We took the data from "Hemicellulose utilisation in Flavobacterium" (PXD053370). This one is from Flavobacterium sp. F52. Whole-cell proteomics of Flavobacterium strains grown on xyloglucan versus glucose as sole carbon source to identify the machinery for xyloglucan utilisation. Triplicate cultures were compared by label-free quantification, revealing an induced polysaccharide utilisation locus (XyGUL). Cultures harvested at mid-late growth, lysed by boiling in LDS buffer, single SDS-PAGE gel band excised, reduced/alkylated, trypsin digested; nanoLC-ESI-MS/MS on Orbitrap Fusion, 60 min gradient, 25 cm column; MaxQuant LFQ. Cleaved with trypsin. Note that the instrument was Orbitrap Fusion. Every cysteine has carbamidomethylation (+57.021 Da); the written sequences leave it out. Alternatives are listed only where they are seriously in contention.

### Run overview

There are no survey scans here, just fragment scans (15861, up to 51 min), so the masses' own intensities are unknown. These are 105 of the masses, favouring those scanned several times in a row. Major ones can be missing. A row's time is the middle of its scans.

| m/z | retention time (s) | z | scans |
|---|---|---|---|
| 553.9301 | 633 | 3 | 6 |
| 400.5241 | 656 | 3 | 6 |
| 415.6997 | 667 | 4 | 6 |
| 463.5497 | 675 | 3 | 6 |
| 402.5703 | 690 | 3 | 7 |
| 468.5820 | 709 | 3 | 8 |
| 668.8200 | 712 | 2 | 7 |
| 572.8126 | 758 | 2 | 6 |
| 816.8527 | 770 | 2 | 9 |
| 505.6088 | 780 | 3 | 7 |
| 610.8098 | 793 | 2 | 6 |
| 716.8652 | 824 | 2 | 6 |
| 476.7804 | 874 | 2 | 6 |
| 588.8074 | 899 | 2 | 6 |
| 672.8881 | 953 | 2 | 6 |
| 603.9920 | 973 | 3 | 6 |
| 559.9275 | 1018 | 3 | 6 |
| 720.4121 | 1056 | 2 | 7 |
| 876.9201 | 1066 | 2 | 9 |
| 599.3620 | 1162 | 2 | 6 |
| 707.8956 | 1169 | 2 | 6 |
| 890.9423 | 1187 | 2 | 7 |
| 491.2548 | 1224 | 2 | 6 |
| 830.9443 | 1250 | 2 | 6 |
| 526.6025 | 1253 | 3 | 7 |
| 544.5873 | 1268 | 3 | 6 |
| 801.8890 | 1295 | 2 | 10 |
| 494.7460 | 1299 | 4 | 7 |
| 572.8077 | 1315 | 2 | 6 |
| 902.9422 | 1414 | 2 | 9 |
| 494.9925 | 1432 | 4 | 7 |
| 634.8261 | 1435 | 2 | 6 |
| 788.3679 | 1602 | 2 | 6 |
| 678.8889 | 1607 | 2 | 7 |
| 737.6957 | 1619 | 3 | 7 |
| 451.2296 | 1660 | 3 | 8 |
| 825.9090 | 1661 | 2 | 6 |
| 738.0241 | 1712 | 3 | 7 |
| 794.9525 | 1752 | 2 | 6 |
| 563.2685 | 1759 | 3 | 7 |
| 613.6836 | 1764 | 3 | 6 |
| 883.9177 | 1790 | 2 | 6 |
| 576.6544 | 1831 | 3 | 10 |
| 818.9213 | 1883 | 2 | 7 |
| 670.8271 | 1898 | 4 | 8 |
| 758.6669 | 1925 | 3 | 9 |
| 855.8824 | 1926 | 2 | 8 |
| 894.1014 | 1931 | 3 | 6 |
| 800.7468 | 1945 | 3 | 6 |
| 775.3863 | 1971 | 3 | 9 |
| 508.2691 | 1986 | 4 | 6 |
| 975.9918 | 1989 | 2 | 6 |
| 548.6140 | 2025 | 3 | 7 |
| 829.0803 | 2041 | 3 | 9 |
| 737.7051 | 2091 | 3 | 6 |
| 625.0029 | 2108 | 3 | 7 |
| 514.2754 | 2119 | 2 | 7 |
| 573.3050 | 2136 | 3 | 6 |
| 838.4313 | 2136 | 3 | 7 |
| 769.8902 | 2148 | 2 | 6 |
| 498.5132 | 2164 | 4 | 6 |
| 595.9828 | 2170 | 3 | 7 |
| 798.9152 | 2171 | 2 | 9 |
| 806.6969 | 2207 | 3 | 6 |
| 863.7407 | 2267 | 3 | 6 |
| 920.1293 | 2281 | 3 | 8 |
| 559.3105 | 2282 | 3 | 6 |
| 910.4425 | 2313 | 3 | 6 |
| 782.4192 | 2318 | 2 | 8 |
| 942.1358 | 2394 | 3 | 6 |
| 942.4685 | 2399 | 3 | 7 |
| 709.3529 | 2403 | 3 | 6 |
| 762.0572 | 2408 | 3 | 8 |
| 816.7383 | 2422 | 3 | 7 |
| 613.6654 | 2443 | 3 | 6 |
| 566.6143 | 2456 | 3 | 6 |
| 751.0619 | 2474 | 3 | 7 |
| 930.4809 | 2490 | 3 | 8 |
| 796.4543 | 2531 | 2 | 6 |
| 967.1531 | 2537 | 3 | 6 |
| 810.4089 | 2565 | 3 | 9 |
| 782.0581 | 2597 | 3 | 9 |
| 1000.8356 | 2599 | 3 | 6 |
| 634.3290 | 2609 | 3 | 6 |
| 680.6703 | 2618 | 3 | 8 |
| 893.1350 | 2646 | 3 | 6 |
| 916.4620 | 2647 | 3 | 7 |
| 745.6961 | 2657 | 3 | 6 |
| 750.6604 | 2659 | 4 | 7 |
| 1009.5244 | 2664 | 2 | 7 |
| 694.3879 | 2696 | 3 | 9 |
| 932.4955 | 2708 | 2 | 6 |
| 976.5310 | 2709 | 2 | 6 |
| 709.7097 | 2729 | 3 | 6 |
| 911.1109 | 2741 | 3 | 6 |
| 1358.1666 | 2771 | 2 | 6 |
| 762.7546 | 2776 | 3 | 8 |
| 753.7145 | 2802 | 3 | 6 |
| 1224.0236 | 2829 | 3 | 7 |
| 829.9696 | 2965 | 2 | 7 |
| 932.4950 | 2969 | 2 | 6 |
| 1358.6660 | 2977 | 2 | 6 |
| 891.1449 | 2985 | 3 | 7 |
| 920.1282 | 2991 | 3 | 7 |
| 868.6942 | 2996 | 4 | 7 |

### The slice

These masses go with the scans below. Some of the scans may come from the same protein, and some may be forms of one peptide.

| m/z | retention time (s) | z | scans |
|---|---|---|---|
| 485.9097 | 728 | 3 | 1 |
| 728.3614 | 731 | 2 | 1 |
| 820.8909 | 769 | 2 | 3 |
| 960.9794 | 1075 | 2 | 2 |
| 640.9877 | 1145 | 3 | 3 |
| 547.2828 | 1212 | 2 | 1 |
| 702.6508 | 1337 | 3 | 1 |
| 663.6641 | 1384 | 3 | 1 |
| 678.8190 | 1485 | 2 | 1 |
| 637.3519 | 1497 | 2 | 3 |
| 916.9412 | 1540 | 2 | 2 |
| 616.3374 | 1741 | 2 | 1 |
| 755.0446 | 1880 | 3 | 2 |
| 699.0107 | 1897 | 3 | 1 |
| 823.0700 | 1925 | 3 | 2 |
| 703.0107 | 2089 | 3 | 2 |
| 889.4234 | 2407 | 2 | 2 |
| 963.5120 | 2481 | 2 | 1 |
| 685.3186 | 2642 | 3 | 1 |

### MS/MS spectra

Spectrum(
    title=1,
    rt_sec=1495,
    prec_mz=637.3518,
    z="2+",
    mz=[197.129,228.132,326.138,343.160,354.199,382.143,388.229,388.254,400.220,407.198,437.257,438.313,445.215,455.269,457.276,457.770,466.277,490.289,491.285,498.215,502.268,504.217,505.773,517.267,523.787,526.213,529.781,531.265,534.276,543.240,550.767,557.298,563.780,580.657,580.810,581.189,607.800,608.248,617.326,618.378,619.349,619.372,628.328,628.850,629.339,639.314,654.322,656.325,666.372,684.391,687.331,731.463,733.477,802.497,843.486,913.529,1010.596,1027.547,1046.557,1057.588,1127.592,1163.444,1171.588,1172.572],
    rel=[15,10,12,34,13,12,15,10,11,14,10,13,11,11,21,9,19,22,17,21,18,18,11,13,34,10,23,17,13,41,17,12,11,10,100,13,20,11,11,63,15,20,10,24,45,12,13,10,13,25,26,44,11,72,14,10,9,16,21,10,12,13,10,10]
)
Likeliest peptide: LNDEAIKELTK
Estimated probability: 0.99
Alternatives: none
Annotated peaks: {"y4": 490.289, "y5": 618.378, "y6": 731.463, "y7": 802.497, "y8^2": 466.277, "y9": 1046.557, "y9^2": 523.787, "y10^2": 580.810, "b2": 228.132, "b3": 343.160, "b5": 543.240, "b6": 656.325, "b10": 1127.592, "y8-H2O": 913.529, "y8-H2O^2": 457.276, "y8-NH3^2": 457.770, "b3-NH3": 326.138, "b5-NH3": 526.213, "a6": 628.328}

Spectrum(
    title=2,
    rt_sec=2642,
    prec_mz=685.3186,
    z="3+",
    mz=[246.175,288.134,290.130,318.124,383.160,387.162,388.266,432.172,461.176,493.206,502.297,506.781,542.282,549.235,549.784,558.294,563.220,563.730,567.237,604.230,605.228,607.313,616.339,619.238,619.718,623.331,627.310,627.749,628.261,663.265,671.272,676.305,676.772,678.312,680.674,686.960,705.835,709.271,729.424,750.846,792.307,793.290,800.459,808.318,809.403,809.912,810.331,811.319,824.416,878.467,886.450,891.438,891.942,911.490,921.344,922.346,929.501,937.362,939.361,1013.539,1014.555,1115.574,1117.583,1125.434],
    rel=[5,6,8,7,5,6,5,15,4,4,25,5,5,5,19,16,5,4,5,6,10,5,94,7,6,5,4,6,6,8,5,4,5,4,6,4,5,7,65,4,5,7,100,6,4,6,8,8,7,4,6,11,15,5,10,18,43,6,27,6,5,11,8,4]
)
Likeliest peptide: MWNYNTEWEALNDVLR
Estimated probability: 0.99
Alternatives: none
Source protein: Leucine dehydrogenase (NU08_2422, A0A444VXV8, Flavobacterium anhuiense)
Annotated peaks: {"y4": 502.297, "y5": 616.339, "y6": 729.424, "y7": 800.459, "y8": 929.501, "y9": 1115.574, "y9^2": 558.294, "b2": 318.124, "b3": 432.172, "b5": 709.271, "b7": 939.361, "b8": 1125.434, "y8-H2O": 911.490, "y9-NH3^2": 549.784, "b6-H2O": 792.307, "b6-NH3": 793.290, "b7-H2O": 921.344, "b7-NH3": 922.346, "a2": 290.130, "internal WEA": 387.162, "internal NYNT": 493.206}

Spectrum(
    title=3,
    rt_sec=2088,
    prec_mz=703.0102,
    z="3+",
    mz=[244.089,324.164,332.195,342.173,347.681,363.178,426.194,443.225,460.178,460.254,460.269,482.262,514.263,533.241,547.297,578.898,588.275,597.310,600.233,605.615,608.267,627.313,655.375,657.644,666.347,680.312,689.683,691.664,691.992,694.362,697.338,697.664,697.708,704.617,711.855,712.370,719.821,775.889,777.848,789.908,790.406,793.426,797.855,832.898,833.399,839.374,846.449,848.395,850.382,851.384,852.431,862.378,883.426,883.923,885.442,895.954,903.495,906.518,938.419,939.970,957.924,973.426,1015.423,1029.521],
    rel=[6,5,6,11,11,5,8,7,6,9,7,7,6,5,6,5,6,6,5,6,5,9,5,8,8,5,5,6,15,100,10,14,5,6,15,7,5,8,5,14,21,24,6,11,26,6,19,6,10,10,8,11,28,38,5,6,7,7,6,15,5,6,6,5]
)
Likeliest peptide: NNLTN(+0.98)QDVDWLVPHQANK
Estimated probability: 0.40
Alternatives: NNLTNQ(+0.98)DVDWLVPHQANK, 0.35
Source protein: Beta-ketoacyl-[acyl-carrier-protein] synthase III (fabH, A0ABY0M2P7, Flavobacterium anhuiense), if the peptide is right
Annotated peaks for the leading candidate: {"y3": 332.195, "y4": 460.254, "y5": 597.310, "y6": 694.362, "y6^2": 347.681, "y7": 793.426, "y8": 906.518, "y14^2": 832.898, "y15^2": 883.426, "y16^2": 939.970, "b3": 342.173, "b4": 443.225, "b9": 1015.423, "b3-H2O": 324.164, "b4-NH3": 426.194, "precursor-NH3^3": 697.338, "internal PHQ": 363.178, "internal VDWL": 514.263, "y15^2 iso1": 883.923}

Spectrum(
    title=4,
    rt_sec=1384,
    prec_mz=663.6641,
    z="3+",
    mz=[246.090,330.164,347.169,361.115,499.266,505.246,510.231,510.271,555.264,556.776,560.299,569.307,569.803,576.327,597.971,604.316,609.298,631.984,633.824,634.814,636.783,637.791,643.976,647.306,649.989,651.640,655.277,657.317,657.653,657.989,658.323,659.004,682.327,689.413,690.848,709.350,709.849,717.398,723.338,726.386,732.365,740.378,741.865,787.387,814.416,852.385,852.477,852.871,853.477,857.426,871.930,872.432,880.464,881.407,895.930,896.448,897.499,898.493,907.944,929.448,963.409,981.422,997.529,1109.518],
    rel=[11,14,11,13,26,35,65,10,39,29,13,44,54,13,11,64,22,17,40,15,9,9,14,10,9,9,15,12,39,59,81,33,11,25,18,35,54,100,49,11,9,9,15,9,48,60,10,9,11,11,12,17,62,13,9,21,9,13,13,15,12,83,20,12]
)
Likeliest peptide: RFNSVIYKEENVYGDR
Estimated probability: 0.99
Alternatives: none
Source protein: Protein GldO (NU08_1357, A0A444W214, Flavobacterium anhuiense)
Annotated peaks: {"y3": 347.169, "y4": 510.231, "y5": 609.298, "y6": 723.338, "y7": 852.385, "y8": 981.422, "y9": 1109.518, "y9^2": 555.264, "b4": 505.246, "b5": 604.316, "b6": 717.398, "b7": 880.464, "b9^2": 569.307, "b10^2": 633.824, "b11^2": 690.848, "b12^2": 740.378, "b15^2": 907.944, "y8-H2O": 963.409, "b9-H2O^2": 560.299, "b11-NH3^2": 682.327, "a5": 576.327, "precursor-H2O^3": 657.653, "precursor-NH3^3": 657.989, "precursor-NH3^3 iso1": 658.323}

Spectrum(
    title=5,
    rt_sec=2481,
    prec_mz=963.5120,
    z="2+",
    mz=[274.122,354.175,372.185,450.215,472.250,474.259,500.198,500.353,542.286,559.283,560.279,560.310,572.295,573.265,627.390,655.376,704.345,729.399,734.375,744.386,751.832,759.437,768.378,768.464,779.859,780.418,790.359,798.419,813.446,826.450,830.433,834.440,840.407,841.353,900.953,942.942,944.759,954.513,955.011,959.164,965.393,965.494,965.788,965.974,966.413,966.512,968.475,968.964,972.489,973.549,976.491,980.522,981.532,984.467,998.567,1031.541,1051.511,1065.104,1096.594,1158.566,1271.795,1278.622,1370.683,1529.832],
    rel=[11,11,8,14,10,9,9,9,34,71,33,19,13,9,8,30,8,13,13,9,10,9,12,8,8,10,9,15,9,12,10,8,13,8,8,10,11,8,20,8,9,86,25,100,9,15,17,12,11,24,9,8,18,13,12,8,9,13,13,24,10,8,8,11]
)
Likeliest peptide: ASGGVGLIIQEATAVSPEAR
Estimated probability: 0.90
Alternatives: none
Annotated peaks: {"y4": 472.250, "y5": 559.283, "y7": 729.399, "y8": 830.433, "y11": 1158.566, "b5": 372.185, "b7": 542.286, "b8": 655.376, "b9": 768.464, "b12": 1096.594, "b5-H2O": 354.175, "precursor-H2O^2": 954.513, "precursor-NH3^2": 955.011}

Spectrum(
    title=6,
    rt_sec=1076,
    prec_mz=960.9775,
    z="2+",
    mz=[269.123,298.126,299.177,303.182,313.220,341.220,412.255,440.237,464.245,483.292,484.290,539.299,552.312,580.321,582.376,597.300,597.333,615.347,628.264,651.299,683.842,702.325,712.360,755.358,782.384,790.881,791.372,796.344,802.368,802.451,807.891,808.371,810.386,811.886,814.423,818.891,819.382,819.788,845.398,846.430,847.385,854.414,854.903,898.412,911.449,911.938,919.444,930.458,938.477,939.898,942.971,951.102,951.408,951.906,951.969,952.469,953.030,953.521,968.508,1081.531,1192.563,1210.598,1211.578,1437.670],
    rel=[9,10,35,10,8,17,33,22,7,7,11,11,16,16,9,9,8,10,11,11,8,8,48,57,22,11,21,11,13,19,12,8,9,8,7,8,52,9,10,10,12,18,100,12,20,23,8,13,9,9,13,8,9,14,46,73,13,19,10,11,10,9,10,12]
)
Likeliest peptide: VIAGAANN(+0.98)QLADENVHGAR
Estimated probability: 0.95
Alternatives: none
Source protein: Leucine dehydrogenase (NU08_2422, A0A444VXV8, Flavobacterium anhuiense)
Annotated peaks: {"y3": 303.182, "y4": 440.237, "y5": 539.299, "y7": 782.384, "y10": 1081.531, "y14^2": 755.358, "y15^2": 790.881, "y16^2": 819.382, "y17^2": 854.903, "y18^2": 911.449, "b4": 341.220, "b5": 412.255, "b6": 483.292, "b7": 597.333, "b8": 712.360, "b10": 953.521, "y11-NH3": 1192.563, "y16-H2O^2": 810.386, "precursor-H2O^2": 951.969, "precursor-NH3^2": 952.469}

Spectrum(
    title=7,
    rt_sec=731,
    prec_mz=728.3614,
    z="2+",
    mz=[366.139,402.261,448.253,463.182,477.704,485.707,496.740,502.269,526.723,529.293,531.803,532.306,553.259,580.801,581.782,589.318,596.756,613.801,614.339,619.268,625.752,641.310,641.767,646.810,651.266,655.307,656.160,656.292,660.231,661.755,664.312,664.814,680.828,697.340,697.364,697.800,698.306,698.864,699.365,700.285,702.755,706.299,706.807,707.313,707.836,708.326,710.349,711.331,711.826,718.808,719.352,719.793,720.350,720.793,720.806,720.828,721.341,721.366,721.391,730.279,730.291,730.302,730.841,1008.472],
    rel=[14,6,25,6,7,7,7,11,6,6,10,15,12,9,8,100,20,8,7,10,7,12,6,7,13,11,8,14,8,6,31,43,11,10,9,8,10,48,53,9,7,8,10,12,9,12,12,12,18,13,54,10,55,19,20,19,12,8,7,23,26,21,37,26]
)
Likeliest peptide: YDDRTTQKPGFK
Estimated probability: 0.98
Alternatives: none
Annotated peaks: {"y4": 448.253, "y9^2": 531.803, "y10^2": 589.318, "b5": 651.266, "b8": 1008.472, "b9^2": 553.259, "b10^2": 581.782, "b11^2": 655.307, "y10-NH3^2": 580.801, "b11-NH3^2": 646.810, "precursor-H2O^2": 719.352}

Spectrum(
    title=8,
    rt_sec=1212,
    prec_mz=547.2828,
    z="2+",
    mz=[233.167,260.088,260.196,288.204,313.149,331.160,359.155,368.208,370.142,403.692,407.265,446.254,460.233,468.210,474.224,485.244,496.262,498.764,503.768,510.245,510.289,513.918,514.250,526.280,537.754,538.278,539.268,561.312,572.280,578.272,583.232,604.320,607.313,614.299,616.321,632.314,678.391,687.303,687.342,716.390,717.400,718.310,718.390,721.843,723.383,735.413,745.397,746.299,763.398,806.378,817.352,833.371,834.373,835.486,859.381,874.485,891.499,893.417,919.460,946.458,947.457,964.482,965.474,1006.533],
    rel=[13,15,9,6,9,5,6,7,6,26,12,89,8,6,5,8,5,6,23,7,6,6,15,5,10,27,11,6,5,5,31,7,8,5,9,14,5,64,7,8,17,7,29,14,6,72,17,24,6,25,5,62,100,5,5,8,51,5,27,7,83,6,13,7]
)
Likeliest peptide: SDGVGRDFLK
Estimated probability: 0.99
Alternatives: none
Source protein: Beta-ketoacyl-[acyl-carrier-protein] synthase III (fabH, A0ABY0M2P7, Flavobacterium anhuiense)
Annotated peaks: {"y2": 260.196, "y3": 407.265, "y5": 678.391, "y6": 735.413, "y6^2": 368.208, "y8": 891.499, "y8^2": 446.254, "y9": 1006.533, "y9^2": 503.768, "b3": 260.088, "b4": 359.155, "b6": 572.280, "b7": 687.303, "b8": 834.373, "b9": 947.457, "y6-H2O": 717.400, "y6-NH3": 718.390, "y8-NH3": 874.485, "b8-NH3": 817.352, "a4": 331.160, "a8": 806.378, "a9": 919.460, "precursor-H2O^2": 538.278}

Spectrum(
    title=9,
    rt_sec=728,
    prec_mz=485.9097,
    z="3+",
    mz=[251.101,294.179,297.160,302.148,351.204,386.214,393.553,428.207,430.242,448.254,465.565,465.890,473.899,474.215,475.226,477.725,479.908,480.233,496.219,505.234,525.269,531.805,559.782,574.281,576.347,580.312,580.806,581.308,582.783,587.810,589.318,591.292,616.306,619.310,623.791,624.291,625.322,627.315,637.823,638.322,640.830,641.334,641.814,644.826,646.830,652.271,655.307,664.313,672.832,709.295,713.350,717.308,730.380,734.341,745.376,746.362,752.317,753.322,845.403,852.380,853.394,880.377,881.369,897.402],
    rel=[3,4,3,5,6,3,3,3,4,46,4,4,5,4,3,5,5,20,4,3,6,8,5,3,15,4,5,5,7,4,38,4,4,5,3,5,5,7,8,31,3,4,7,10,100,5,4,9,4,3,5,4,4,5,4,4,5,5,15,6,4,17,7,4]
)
Same neutral mass as scan 7, at another charge and at about the same time. Recurring here: that scan's b11^2, y4, y9^2 and y10^2.
Likeliest peptide: YDDRTTQKPGFK
Estimated probability: 0.99
Alternatives: none
Annotated peaks: {"y2": 294.179, "y3": 351.204, "y4": 448.254, "y5": 576.347, "y9^2": 531.805, "y10^2": 589.318, "y11^2": 646.830, "b6": 752.317, "b7": 880.377, "b11^2": 655.307, "y4-H2O": 430.242, "y10-H2O^2": 580.312, "y10-NH3^2": 580.806, "y11-H2O^2": 637.823, "y11-NH3^2": 638.322, "a2": 251.101, "a7": 852.380, "precursor-H2O^3": 479.908, "precursor-NH3^3": 480.233, "internal PGF": 302.148, "y10-NH3^2 iso1": 581.308}

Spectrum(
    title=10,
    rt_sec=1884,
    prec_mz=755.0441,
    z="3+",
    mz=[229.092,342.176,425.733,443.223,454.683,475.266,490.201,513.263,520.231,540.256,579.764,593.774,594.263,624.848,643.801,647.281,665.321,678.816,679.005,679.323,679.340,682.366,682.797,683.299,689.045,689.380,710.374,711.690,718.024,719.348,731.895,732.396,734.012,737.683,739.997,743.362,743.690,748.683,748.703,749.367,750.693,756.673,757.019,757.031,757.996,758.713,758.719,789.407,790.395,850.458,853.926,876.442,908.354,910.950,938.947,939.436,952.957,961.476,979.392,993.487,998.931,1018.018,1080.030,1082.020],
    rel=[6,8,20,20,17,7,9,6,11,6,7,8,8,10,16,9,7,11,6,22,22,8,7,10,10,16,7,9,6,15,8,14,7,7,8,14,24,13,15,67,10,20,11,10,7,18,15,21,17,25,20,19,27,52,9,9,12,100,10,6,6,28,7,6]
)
Likeliest peptide: NNLTNQ(+0.98)DVDWLVPHQANKR
Estimated probability: 0.85
Alternatives: NNLTN(+0.98)QDVDWLVPHQANKR, 0.15
Source protein: Beta-ketoacyl-[acyl-carrier-protein] synthase III (fabH, A0ABY0M2P7, Flavobacterium anhuiense)
Annotated peaks for the leading candidate: {"y7": 850.458, "y7^2": 425.733, "y8^2": 475.266, "y10^2": 624.848, "y11^2": 682.366, "y12^2": 731.895, "y13^2": 789.407, "y14^2": 853.926, "y15^2": 910.950, "y16^2": 961.476, "y17^2": 1018.018, "b2": 229.092, "b3": 342.176, "b4": 443.223, "y16-NH3^2": 952.957, "precursor-NH3^3": 749.367, "y12^2 iso1": 732.396}

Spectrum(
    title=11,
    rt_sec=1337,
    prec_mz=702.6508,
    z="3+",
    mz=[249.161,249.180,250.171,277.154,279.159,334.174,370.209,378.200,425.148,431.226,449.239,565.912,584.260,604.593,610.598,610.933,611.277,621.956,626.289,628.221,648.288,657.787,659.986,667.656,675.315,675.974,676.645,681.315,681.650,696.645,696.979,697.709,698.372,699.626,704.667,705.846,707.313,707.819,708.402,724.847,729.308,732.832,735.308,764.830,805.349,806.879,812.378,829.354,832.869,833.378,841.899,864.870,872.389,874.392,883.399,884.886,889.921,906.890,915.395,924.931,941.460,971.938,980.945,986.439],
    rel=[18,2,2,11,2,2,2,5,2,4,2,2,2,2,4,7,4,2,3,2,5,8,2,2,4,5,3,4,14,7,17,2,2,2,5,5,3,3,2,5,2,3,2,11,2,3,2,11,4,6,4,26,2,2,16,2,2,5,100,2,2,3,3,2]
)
Likeliest peptide: YITAEDVGM(+15.99)ETKDM(+15.99)DTVR
Estimated probability: 0.90
Alternatives: none
Source protein: Leucine dehydrogenase (NU08_2422, A0A444VXV8, Flavobacterium anhuiense)
Annotated peaks: {"y11^2": 657.787, "y12^2": 707.313, "y13^2": 764.830, "y14^2": 829.354, "y15^2": 864.870, "y16^2": 915.395, "y16^3": 610.598, "y17^2": 971.938, "b2": 277.154, "b3": 378.200, "b4": 449.239, "y12-CH4SO^2": 675.315, "y13-CH4SO^2": 732.832, "y15-CH4SO^2": 832.869, "y16-CH4SO^2": 883.399, "y16-NH3^2": 906.890, "b4-H2O": 431.226, "a2": 249.161, "precursor-CH4SO^3": 681.315, "precursor-H2O^3": 696.645, "precursor-NH3^3": 696.979, "y16^3 iso1": 610.933, "y12^2 iso1": 707.819, "y15-CH4SO^2 iso1": 833.378}

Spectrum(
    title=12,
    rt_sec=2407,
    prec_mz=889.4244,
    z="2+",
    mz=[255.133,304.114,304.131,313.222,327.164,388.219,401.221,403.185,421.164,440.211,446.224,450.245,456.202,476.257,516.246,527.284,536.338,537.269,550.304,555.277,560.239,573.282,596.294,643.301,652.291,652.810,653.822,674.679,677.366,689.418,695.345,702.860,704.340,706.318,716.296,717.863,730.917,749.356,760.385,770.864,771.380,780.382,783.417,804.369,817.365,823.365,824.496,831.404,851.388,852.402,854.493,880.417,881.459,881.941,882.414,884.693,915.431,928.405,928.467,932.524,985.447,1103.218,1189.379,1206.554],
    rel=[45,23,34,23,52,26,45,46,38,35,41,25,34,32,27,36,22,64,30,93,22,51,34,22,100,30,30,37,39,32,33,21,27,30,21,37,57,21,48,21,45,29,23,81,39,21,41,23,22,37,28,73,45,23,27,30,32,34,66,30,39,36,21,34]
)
Likeliest peptide: GLSSEVMFFKDFQDK
Estimated probability: 0.99
Alternatives: none
Source protein: Protease 4 (sppA, A0AAC9GH22, Flavobacterium anhuiense)
Annotated peaks: {"y4": 537.269, "y5": 652.291, "y6": 780.382, "y10^2": 652.810, "y13^2": 804.369, "b6": 573.282, "b8": 851.388, "y14-NH3^2": 852.402, "b4-H2O": 327.164, "b5-H2O": 456.202, "b6-H2O": 555.277, "precursor-H2O^2": 880.417, "internal SSE": 304.114}

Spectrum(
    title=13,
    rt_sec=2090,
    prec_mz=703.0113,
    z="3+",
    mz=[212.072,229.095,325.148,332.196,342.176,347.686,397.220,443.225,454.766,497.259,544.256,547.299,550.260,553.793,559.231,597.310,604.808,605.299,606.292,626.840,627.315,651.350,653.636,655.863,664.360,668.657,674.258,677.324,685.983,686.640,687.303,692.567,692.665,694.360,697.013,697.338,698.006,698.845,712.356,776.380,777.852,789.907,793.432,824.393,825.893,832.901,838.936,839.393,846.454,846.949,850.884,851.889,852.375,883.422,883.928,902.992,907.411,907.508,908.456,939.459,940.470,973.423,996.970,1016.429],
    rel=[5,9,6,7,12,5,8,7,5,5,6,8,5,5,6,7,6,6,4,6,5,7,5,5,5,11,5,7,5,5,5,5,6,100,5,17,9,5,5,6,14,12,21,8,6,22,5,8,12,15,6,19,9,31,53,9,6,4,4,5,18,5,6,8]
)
Likeliest peptide: NNLTN(+0.98)QDVDWLVPHQANK
Estimated probability: 0.40
Alternatives: NNLTNQ(+0.98)DVDWLVPHQANK, 0.10
Source protein: Beta-ketoacyl-[acyl-carrier-protein] synthase III (fabH, A0ABY0M2P7, Flavobacterium anhuiense), if the peptide is right
Annotated peaks for the leading candidate: {"y3": 332.196, "y5": 597.310, "y6": 694.360, "y6^2": 347.686, "y7": 793.432, "y7^2": 397.220, "y14^2": 832.901, "y15^2": 883.422, "b2": 229.095, "b3": 342.176, "b4": 443.225, "b14^2": 824.393, "y6-NH3": 677.324, "b3-NH3": 325.148, "precursor-H2O^3": 697.013, "precursor-NH3^3": 697.338, "y15^2 iso1": 883.928}

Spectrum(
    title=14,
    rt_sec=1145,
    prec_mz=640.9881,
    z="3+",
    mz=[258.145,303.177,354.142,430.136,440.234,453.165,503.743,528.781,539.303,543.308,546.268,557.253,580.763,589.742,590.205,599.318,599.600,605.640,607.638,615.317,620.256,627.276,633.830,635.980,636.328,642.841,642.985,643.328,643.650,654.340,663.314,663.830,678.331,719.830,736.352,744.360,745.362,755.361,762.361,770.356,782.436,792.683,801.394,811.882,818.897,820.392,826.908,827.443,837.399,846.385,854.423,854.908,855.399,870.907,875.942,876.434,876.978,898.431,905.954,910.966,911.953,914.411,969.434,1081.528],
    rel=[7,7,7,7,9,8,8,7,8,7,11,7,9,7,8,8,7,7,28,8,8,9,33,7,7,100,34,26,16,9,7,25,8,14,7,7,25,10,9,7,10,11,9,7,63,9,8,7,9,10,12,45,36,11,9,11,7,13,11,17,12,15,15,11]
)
The same neutral mass as scan 6, at another charge. A modification may sit on another residue here, which would move the fragments between the two sites. The peaks in common include scan 6's y3, y4, y5, y14^2 and y17^2.
Likeliest peptide: VIAGAANNQLADEN(+0.98)VHGAR
Estimated probability: 0.80
Alternatives: none
Source protein: Leucine dehydrogenase (NU08_2422, A0A444VXV8, Flavobacterium anhuiense), if the peptide is right
Annotated peaks: {"y3": 303.177, "y4": 440.234, "y5": 539.303, "y6": 654.340, "y9": 969.434, "y13^2": 719.830, "y14^2": 755.361, "y17^2": 854.908, "y17-NH3^2": 846.385, "b16-NH3^2": 801.394}

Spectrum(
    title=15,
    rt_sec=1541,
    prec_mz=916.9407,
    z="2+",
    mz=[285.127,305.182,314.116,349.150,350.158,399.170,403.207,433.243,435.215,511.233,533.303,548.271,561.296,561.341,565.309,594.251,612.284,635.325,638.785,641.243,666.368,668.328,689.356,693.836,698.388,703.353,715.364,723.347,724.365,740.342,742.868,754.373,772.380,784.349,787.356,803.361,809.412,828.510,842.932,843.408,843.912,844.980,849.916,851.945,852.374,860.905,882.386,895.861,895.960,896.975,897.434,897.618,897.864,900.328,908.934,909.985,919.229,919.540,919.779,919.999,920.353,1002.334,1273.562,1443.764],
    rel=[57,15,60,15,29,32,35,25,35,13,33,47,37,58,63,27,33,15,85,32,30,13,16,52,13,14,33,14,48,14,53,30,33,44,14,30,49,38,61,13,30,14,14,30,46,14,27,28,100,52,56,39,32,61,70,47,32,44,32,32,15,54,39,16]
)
Against scan 4, this peptide measures about 156.10 Da lighter. Recurring here: that scan's y6 and y7. Moved by the same mass: that scan's b4 to 349.150 (b3 here), b6 to 561.296 (b5 here), b7 to 724.365 (b6 here).
Likeliest peptide: FNSVIYKEENVYGDR
Estimated probability: 0.90
Alternatives: none
Source protein: Protein GldO (NU08_1357, A0A444W214, Flavobacterium anhuiense)
Annotated peaks: {"y6": 723.347, "y7": 852.374, "y12^2": 742.868, "y14^2": 843.408, "b3": 349.150, "b5": 561.296, "b6": 724.365, "b13^2": 772.380, "a5": 533.303}

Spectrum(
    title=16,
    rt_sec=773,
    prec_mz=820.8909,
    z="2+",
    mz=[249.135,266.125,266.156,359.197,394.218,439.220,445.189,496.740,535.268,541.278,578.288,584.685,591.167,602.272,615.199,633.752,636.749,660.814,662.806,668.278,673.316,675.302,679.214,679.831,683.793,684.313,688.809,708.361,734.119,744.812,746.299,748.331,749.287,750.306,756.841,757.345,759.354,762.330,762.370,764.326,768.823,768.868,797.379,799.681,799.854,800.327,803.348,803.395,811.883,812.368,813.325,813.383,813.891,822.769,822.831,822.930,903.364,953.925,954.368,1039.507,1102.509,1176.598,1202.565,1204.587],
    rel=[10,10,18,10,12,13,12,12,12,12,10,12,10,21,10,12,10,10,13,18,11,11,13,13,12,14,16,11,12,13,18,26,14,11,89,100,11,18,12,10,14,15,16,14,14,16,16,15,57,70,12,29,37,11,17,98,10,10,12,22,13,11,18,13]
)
Likeliest peptide: KHQFGQNQAYYEK
Estimated probability: 0.99
Alternatives: none
Source protein: Ferric uptake regulation protein (fur, A0A1G5EK30, Flavobacterium anhuiense)
Annotated peaks: {"y3": 439.220, "y4": 602.272, "y5": 673.316, "y12^2": 756.841, "b3": 394.218, "b4": 541.278, "b9": 1039.507, "b10": 1202.565, "y12-NH3^2": 748.331, "b2-NH3": 249.135, "b6-H2O": 708.361, "precursor-H2O^2": 811.883, "precursor-NH3^2": 812.368, "y12^2 iso1": 757.345}

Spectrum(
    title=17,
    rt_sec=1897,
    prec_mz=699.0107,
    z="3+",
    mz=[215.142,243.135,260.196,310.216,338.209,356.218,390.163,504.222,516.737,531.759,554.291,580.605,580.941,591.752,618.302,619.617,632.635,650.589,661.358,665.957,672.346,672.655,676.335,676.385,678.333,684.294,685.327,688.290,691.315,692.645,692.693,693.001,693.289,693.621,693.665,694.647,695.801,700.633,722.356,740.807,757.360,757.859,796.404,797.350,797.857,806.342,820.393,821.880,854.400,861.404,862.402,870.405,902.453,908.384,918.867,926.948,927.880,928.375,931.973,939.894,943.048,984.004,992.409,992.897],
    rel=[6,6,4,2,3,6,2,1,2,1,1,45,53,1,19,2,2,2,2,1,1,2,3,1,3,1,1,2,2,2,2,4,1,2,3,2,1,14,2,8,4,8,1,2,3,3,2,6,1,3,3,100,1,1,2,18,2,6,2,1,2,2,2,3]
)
Likeliest peptide: EILPEYDEERVYPSDIK
Estimated probability: 0.90
Alternatives: none
Annotated peaks: {"y2": 260.196, "y12^2": 757.360, "y13^2": 821.880, "y14^2": 870.405, "y14^3": 580.605, "y15^2": 926.948, "y15^3": 618.302, "b2": 243.135, "b3": 356.218, "y14-H2O^2": 861.404, "b3-H2O": 338.209, "b11-H2O^2": 678.333, "a2": 215.142, "precursor-H2O^3": 693.001, "internal PEY": 390.163, "y14^3 iso1": 580.941}

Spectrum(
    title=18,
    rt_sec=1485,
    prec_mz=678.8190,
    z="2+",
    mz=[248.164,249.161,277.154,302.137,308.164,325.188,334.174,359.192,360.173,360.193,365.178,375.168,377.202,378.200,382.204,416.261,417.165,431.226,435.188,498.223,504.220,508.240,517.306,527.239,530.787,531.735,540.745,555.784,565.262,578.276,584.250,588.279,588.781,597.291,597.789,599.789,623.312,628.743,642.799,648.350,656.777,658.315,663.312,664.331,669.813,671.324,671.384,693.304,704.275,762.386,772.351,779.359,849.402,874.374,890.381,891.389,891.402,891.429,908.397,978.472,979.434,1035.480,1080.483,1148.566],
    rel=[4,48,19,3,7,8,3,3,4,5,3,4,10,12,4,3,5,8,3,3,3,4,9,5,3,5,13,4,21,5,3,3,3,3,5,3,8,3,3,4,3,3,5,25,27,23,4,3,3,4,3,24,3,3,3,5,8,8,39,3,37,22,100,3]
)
Compared with scan 11, the neutral mass is about 749.31 Da lighter. Recurring here: that scan's b2 and b3. Shifted by that mass, divided by the ion's charge: scan 11's y16^2 to 540.745 (y10^2 here), y17^2 to 597.291 (y11^2 here).
Likeliest peptide: YITAEDVGMETK
Estimated probability: 0.99
Alternatives: none
Source protein: Leucine dehydrogenase (NU08_2422, A0A444VXV8, Flavobacterium anhuiense)
Annotated peaks: {"y3": 377.202, "y4": 508.240, "y5": 565.262, "y6": 664.331, "y7": 779.359, "y8": 908.397, "y9": 979.434, "y10": 1080.483, "y10^2": 540.745, "y11^2": 597.291, "b2": 277.154, "b3": 378.200, "b5": 578.276, "b6": 693.304, "b8": 849.402, "y3-H2O": 359.192, "y3-NH3": 360.173, "y8-H2O": 890.381, "y10-H2O^2": 531.735, "y11-H2O^2": 588.279, "y11-NH3^2": 588.781, "b3-H2O": 360.193, "b4-H2O": 431.226, "a2": 249.161, "precursor-H2O^2": 669.813}

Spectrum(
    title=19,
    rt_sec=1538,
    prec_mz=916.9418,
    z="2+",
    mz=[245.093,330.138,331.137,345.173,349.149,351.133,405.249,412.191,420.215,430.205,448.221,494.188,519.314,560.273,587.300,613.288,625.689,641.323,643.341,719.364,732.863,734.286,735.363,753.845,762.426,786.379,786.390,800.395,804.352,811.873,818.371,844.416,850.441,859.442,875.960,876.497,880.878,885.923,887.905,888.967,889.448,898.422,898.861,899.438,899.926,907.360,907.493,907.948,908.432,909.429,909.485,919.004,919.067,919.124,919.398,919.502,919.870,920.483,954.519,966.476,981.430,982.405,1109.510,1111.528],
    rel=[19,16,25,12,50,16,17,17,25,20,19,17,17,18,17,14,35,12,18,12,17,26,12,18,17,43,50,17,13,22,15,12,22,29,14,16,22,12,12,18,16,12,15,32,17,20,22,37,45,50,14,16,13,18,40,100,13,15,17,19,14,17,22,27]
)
Compared with scan 4, the neutral mass is about 156.10 Da lighter. The peaks in common include that scan's y8 and y9. Shifted by that mass: that scan's b4 to 349.149 (b3 here), b5 to 448.221 (b4 here).
Likeliest peptide: FNSVIYKEENVYGDR
Estimated probability: 0.90
Alternatives: none
Source protein: Protein GldO (NU08_1357, A0A444W214, Flavobacterium anhuiense)
Annotated peaks: {"y8": 981.430, "y9": 1109.510, "y13^2": 786.390, "b3": 349.149, "b4": 448.221, "y3-NH3": 330.138, "b2-NH3": 245.093, "b3-H2O": 331.137, "b4-H2O": 430.205, "b12-NH3^2": 735.363, "precursor-H2O^2": 907.948, "precursor-NH3^2": 908.432, "internal IYK": 405.249}

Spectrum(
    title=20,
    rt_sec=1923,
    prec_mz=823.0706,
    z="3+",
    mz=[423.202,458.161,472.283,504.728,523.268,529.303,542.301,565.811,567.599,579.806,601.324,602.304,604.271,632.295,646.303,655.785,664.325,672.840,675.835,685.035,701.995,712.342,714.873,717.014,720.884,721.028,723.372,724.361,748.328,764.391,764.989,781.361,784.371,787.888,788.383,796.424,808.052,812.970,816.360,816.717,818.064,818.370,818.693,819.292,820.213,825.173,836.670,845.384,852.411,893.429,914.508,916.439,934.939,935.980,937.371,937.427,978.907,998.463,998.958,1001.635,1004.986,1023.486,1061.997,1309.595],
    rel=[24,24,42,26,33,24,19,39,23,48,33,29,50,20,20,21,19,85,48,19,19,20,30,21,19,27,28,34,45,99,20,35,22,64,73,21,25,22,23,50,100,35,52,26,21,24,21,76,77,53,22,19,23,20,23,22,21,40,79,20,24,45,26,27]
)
Likeliest peptide: KTDNDKLVMLGETEEYEPLSR
Estimated probability: 0.99
Alternatives: none
Source protein: Thymidine kinase (tdk, A0A444W098, Flavobacterium anhuiense)
Annotated peaks: {"y4": 472.283, "y5": 601.324, "y6": 764.391, "y7": 893.429, "y11": 1309.595, "y17^2": 1004.986, "b8": 914.508, "b9^2": 523.268, "b10^2": 579.806, "b12^2": 672.840, "b13^2": 723.372, "b14^2": 787.888, "b15^2": 852.411, "b17^2": 998.463, "y11-H2O^2": 646.303, "y14-NH3^2": 818.370, "b12-NH3^2": 664.325, "b17^2 iso1": 998.958}

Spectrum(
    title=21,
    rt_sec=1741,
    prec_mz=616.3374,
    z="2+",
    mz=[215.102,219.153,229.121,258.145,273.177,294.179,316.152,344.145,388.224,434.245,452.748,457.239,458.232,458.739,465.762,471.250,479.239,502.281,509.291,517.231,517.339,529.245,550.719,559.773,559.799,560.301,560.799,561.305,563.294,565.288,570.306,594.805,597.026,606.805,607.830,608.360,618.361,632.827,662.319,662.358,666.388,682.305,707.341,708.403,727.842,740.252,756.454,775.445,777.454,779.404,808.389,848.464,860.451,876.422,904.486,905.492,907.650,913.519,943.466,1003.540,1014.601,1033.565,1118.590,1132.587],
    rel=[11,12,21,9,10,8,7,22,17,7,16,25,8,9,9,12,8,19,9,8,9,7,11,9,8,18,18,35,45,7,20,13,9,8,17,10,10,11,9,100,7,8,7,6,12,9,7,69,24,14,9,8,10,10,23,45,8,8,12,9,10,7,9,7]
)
Likeliest peptide: LDVELVEMKR
Estimated probability: 0.99
Alternatives: none
Source protein: Cysteine-rich domain-containing protein (SAMN02927916_2584, A0ABY0LSM9, Flavobacterium anhuiense)
Annotated peaks: {"y3": 434.245, "y4": 563.294, "y5": 662.358, "y6": 775.445, "y6^2": 388.224, "y7": 904.486, "y7^2": 452.748, "y8": 1003.540, "y8^2": 502.281, "y9": 1118.590, "y9^2": 559.799, "b2": 229.121, "b5": 570.306, "precursor-NH3^2": 607.830, "internal DVE": 344.145}

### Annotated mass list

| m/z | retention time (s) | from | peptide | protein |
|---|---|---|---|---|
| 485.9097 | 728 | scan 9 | YDDRTTQKPGFK | - |
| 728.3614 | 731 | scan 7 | YDDRTTQKPGFK | - |
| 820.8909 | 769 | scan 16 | KHQFGQNQAYYEK | fur |
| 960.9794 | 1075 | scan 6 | VIAGAANN(+0.98)QLADENVHGAR | Leucine dehydrogenase (A0A444VXV8) |
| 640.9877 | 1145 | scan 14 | VIAGAANNQLADEN(+0.98)VHGAR (uncertain) | Leucine dehydrogenase (A0A444VXV8), if the peptide is right |
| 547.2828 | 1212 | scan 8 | SDGVGRDFLK | fabH |
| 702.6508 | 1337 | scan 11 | YITAEDVGM(+15.99)ETKDM(+15.99)DTVR | Leucine dehydrogenase (A0A444VXV8) |
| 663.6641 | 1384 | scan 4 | RFNSVIYKEENVYGDR | Protein GldO (A0A444W214) |
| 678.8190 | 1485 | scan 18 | YITAEDVGMETK | Leucine dehydrogenase (A0A444VXV8) |
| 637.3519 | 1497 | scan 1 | LNDEAIKELTK | - |
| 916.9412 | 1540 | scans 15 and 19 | FNSVIYKEENVYGDR | Protein GldO (A0A444W214) |
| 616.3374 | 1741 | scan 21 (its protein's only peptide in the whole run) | LDVELVEMKR | Cysteine-rich domain-containing protein (A0ABY0LSM9) (rests on one peptide) |
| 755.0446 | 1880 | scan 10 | NNLTNQ(+0.98)DVDWLVPHQANKR (site uncertain) | fabH |
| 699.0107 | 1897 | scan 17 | EILPEYDEERVYPSDIK | - |
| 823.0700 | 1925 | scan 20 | KTDNDKLVMLGETEEYEPLSR | tdk |
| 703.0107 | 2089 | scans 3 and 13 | NNLTN(+0.98)QDVDWLVPHQANK (only a guess) | fabH, if the peptide is right |
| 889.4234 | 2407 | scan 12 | GLSSEVMFFKDFQDK | sppA |
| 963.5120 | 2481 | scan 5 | ASGGVGLIIQEATAVSPEAR | - |
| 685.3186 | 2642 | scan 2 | MWNYNTEWEALNDVLR | Leucine dehydrogenase (A0A444VXV8) |

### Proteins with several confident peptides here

- Scans 2, 6, 11 and 18: 4 peptides of Leucine dehydrogenase (NU08_2422, A0A444VXV8, Flavobacterium anhuiense). These scans cover residues 59-74, 124-141 and 269-287 of its 368 residues. Scan 14 may belong here too.
- Scans 4, 15 and 19: 2 peptides of Protein GldO (NU08_1357, A0A444W214, Flavobacterium anhuiense). These scans cover residues 281-296 of its 330 residues.
- Scans 8 and 10: 2 peptides of Beta-ketoacyl-[acyl-carrier-protein] synthase III (fabH, A0ABY0M2P7, Flavobacterium anhuiense). These scans cover residues 186-195 and 243-261 of its 332 residues. Scans 3 and 13 may belong here too.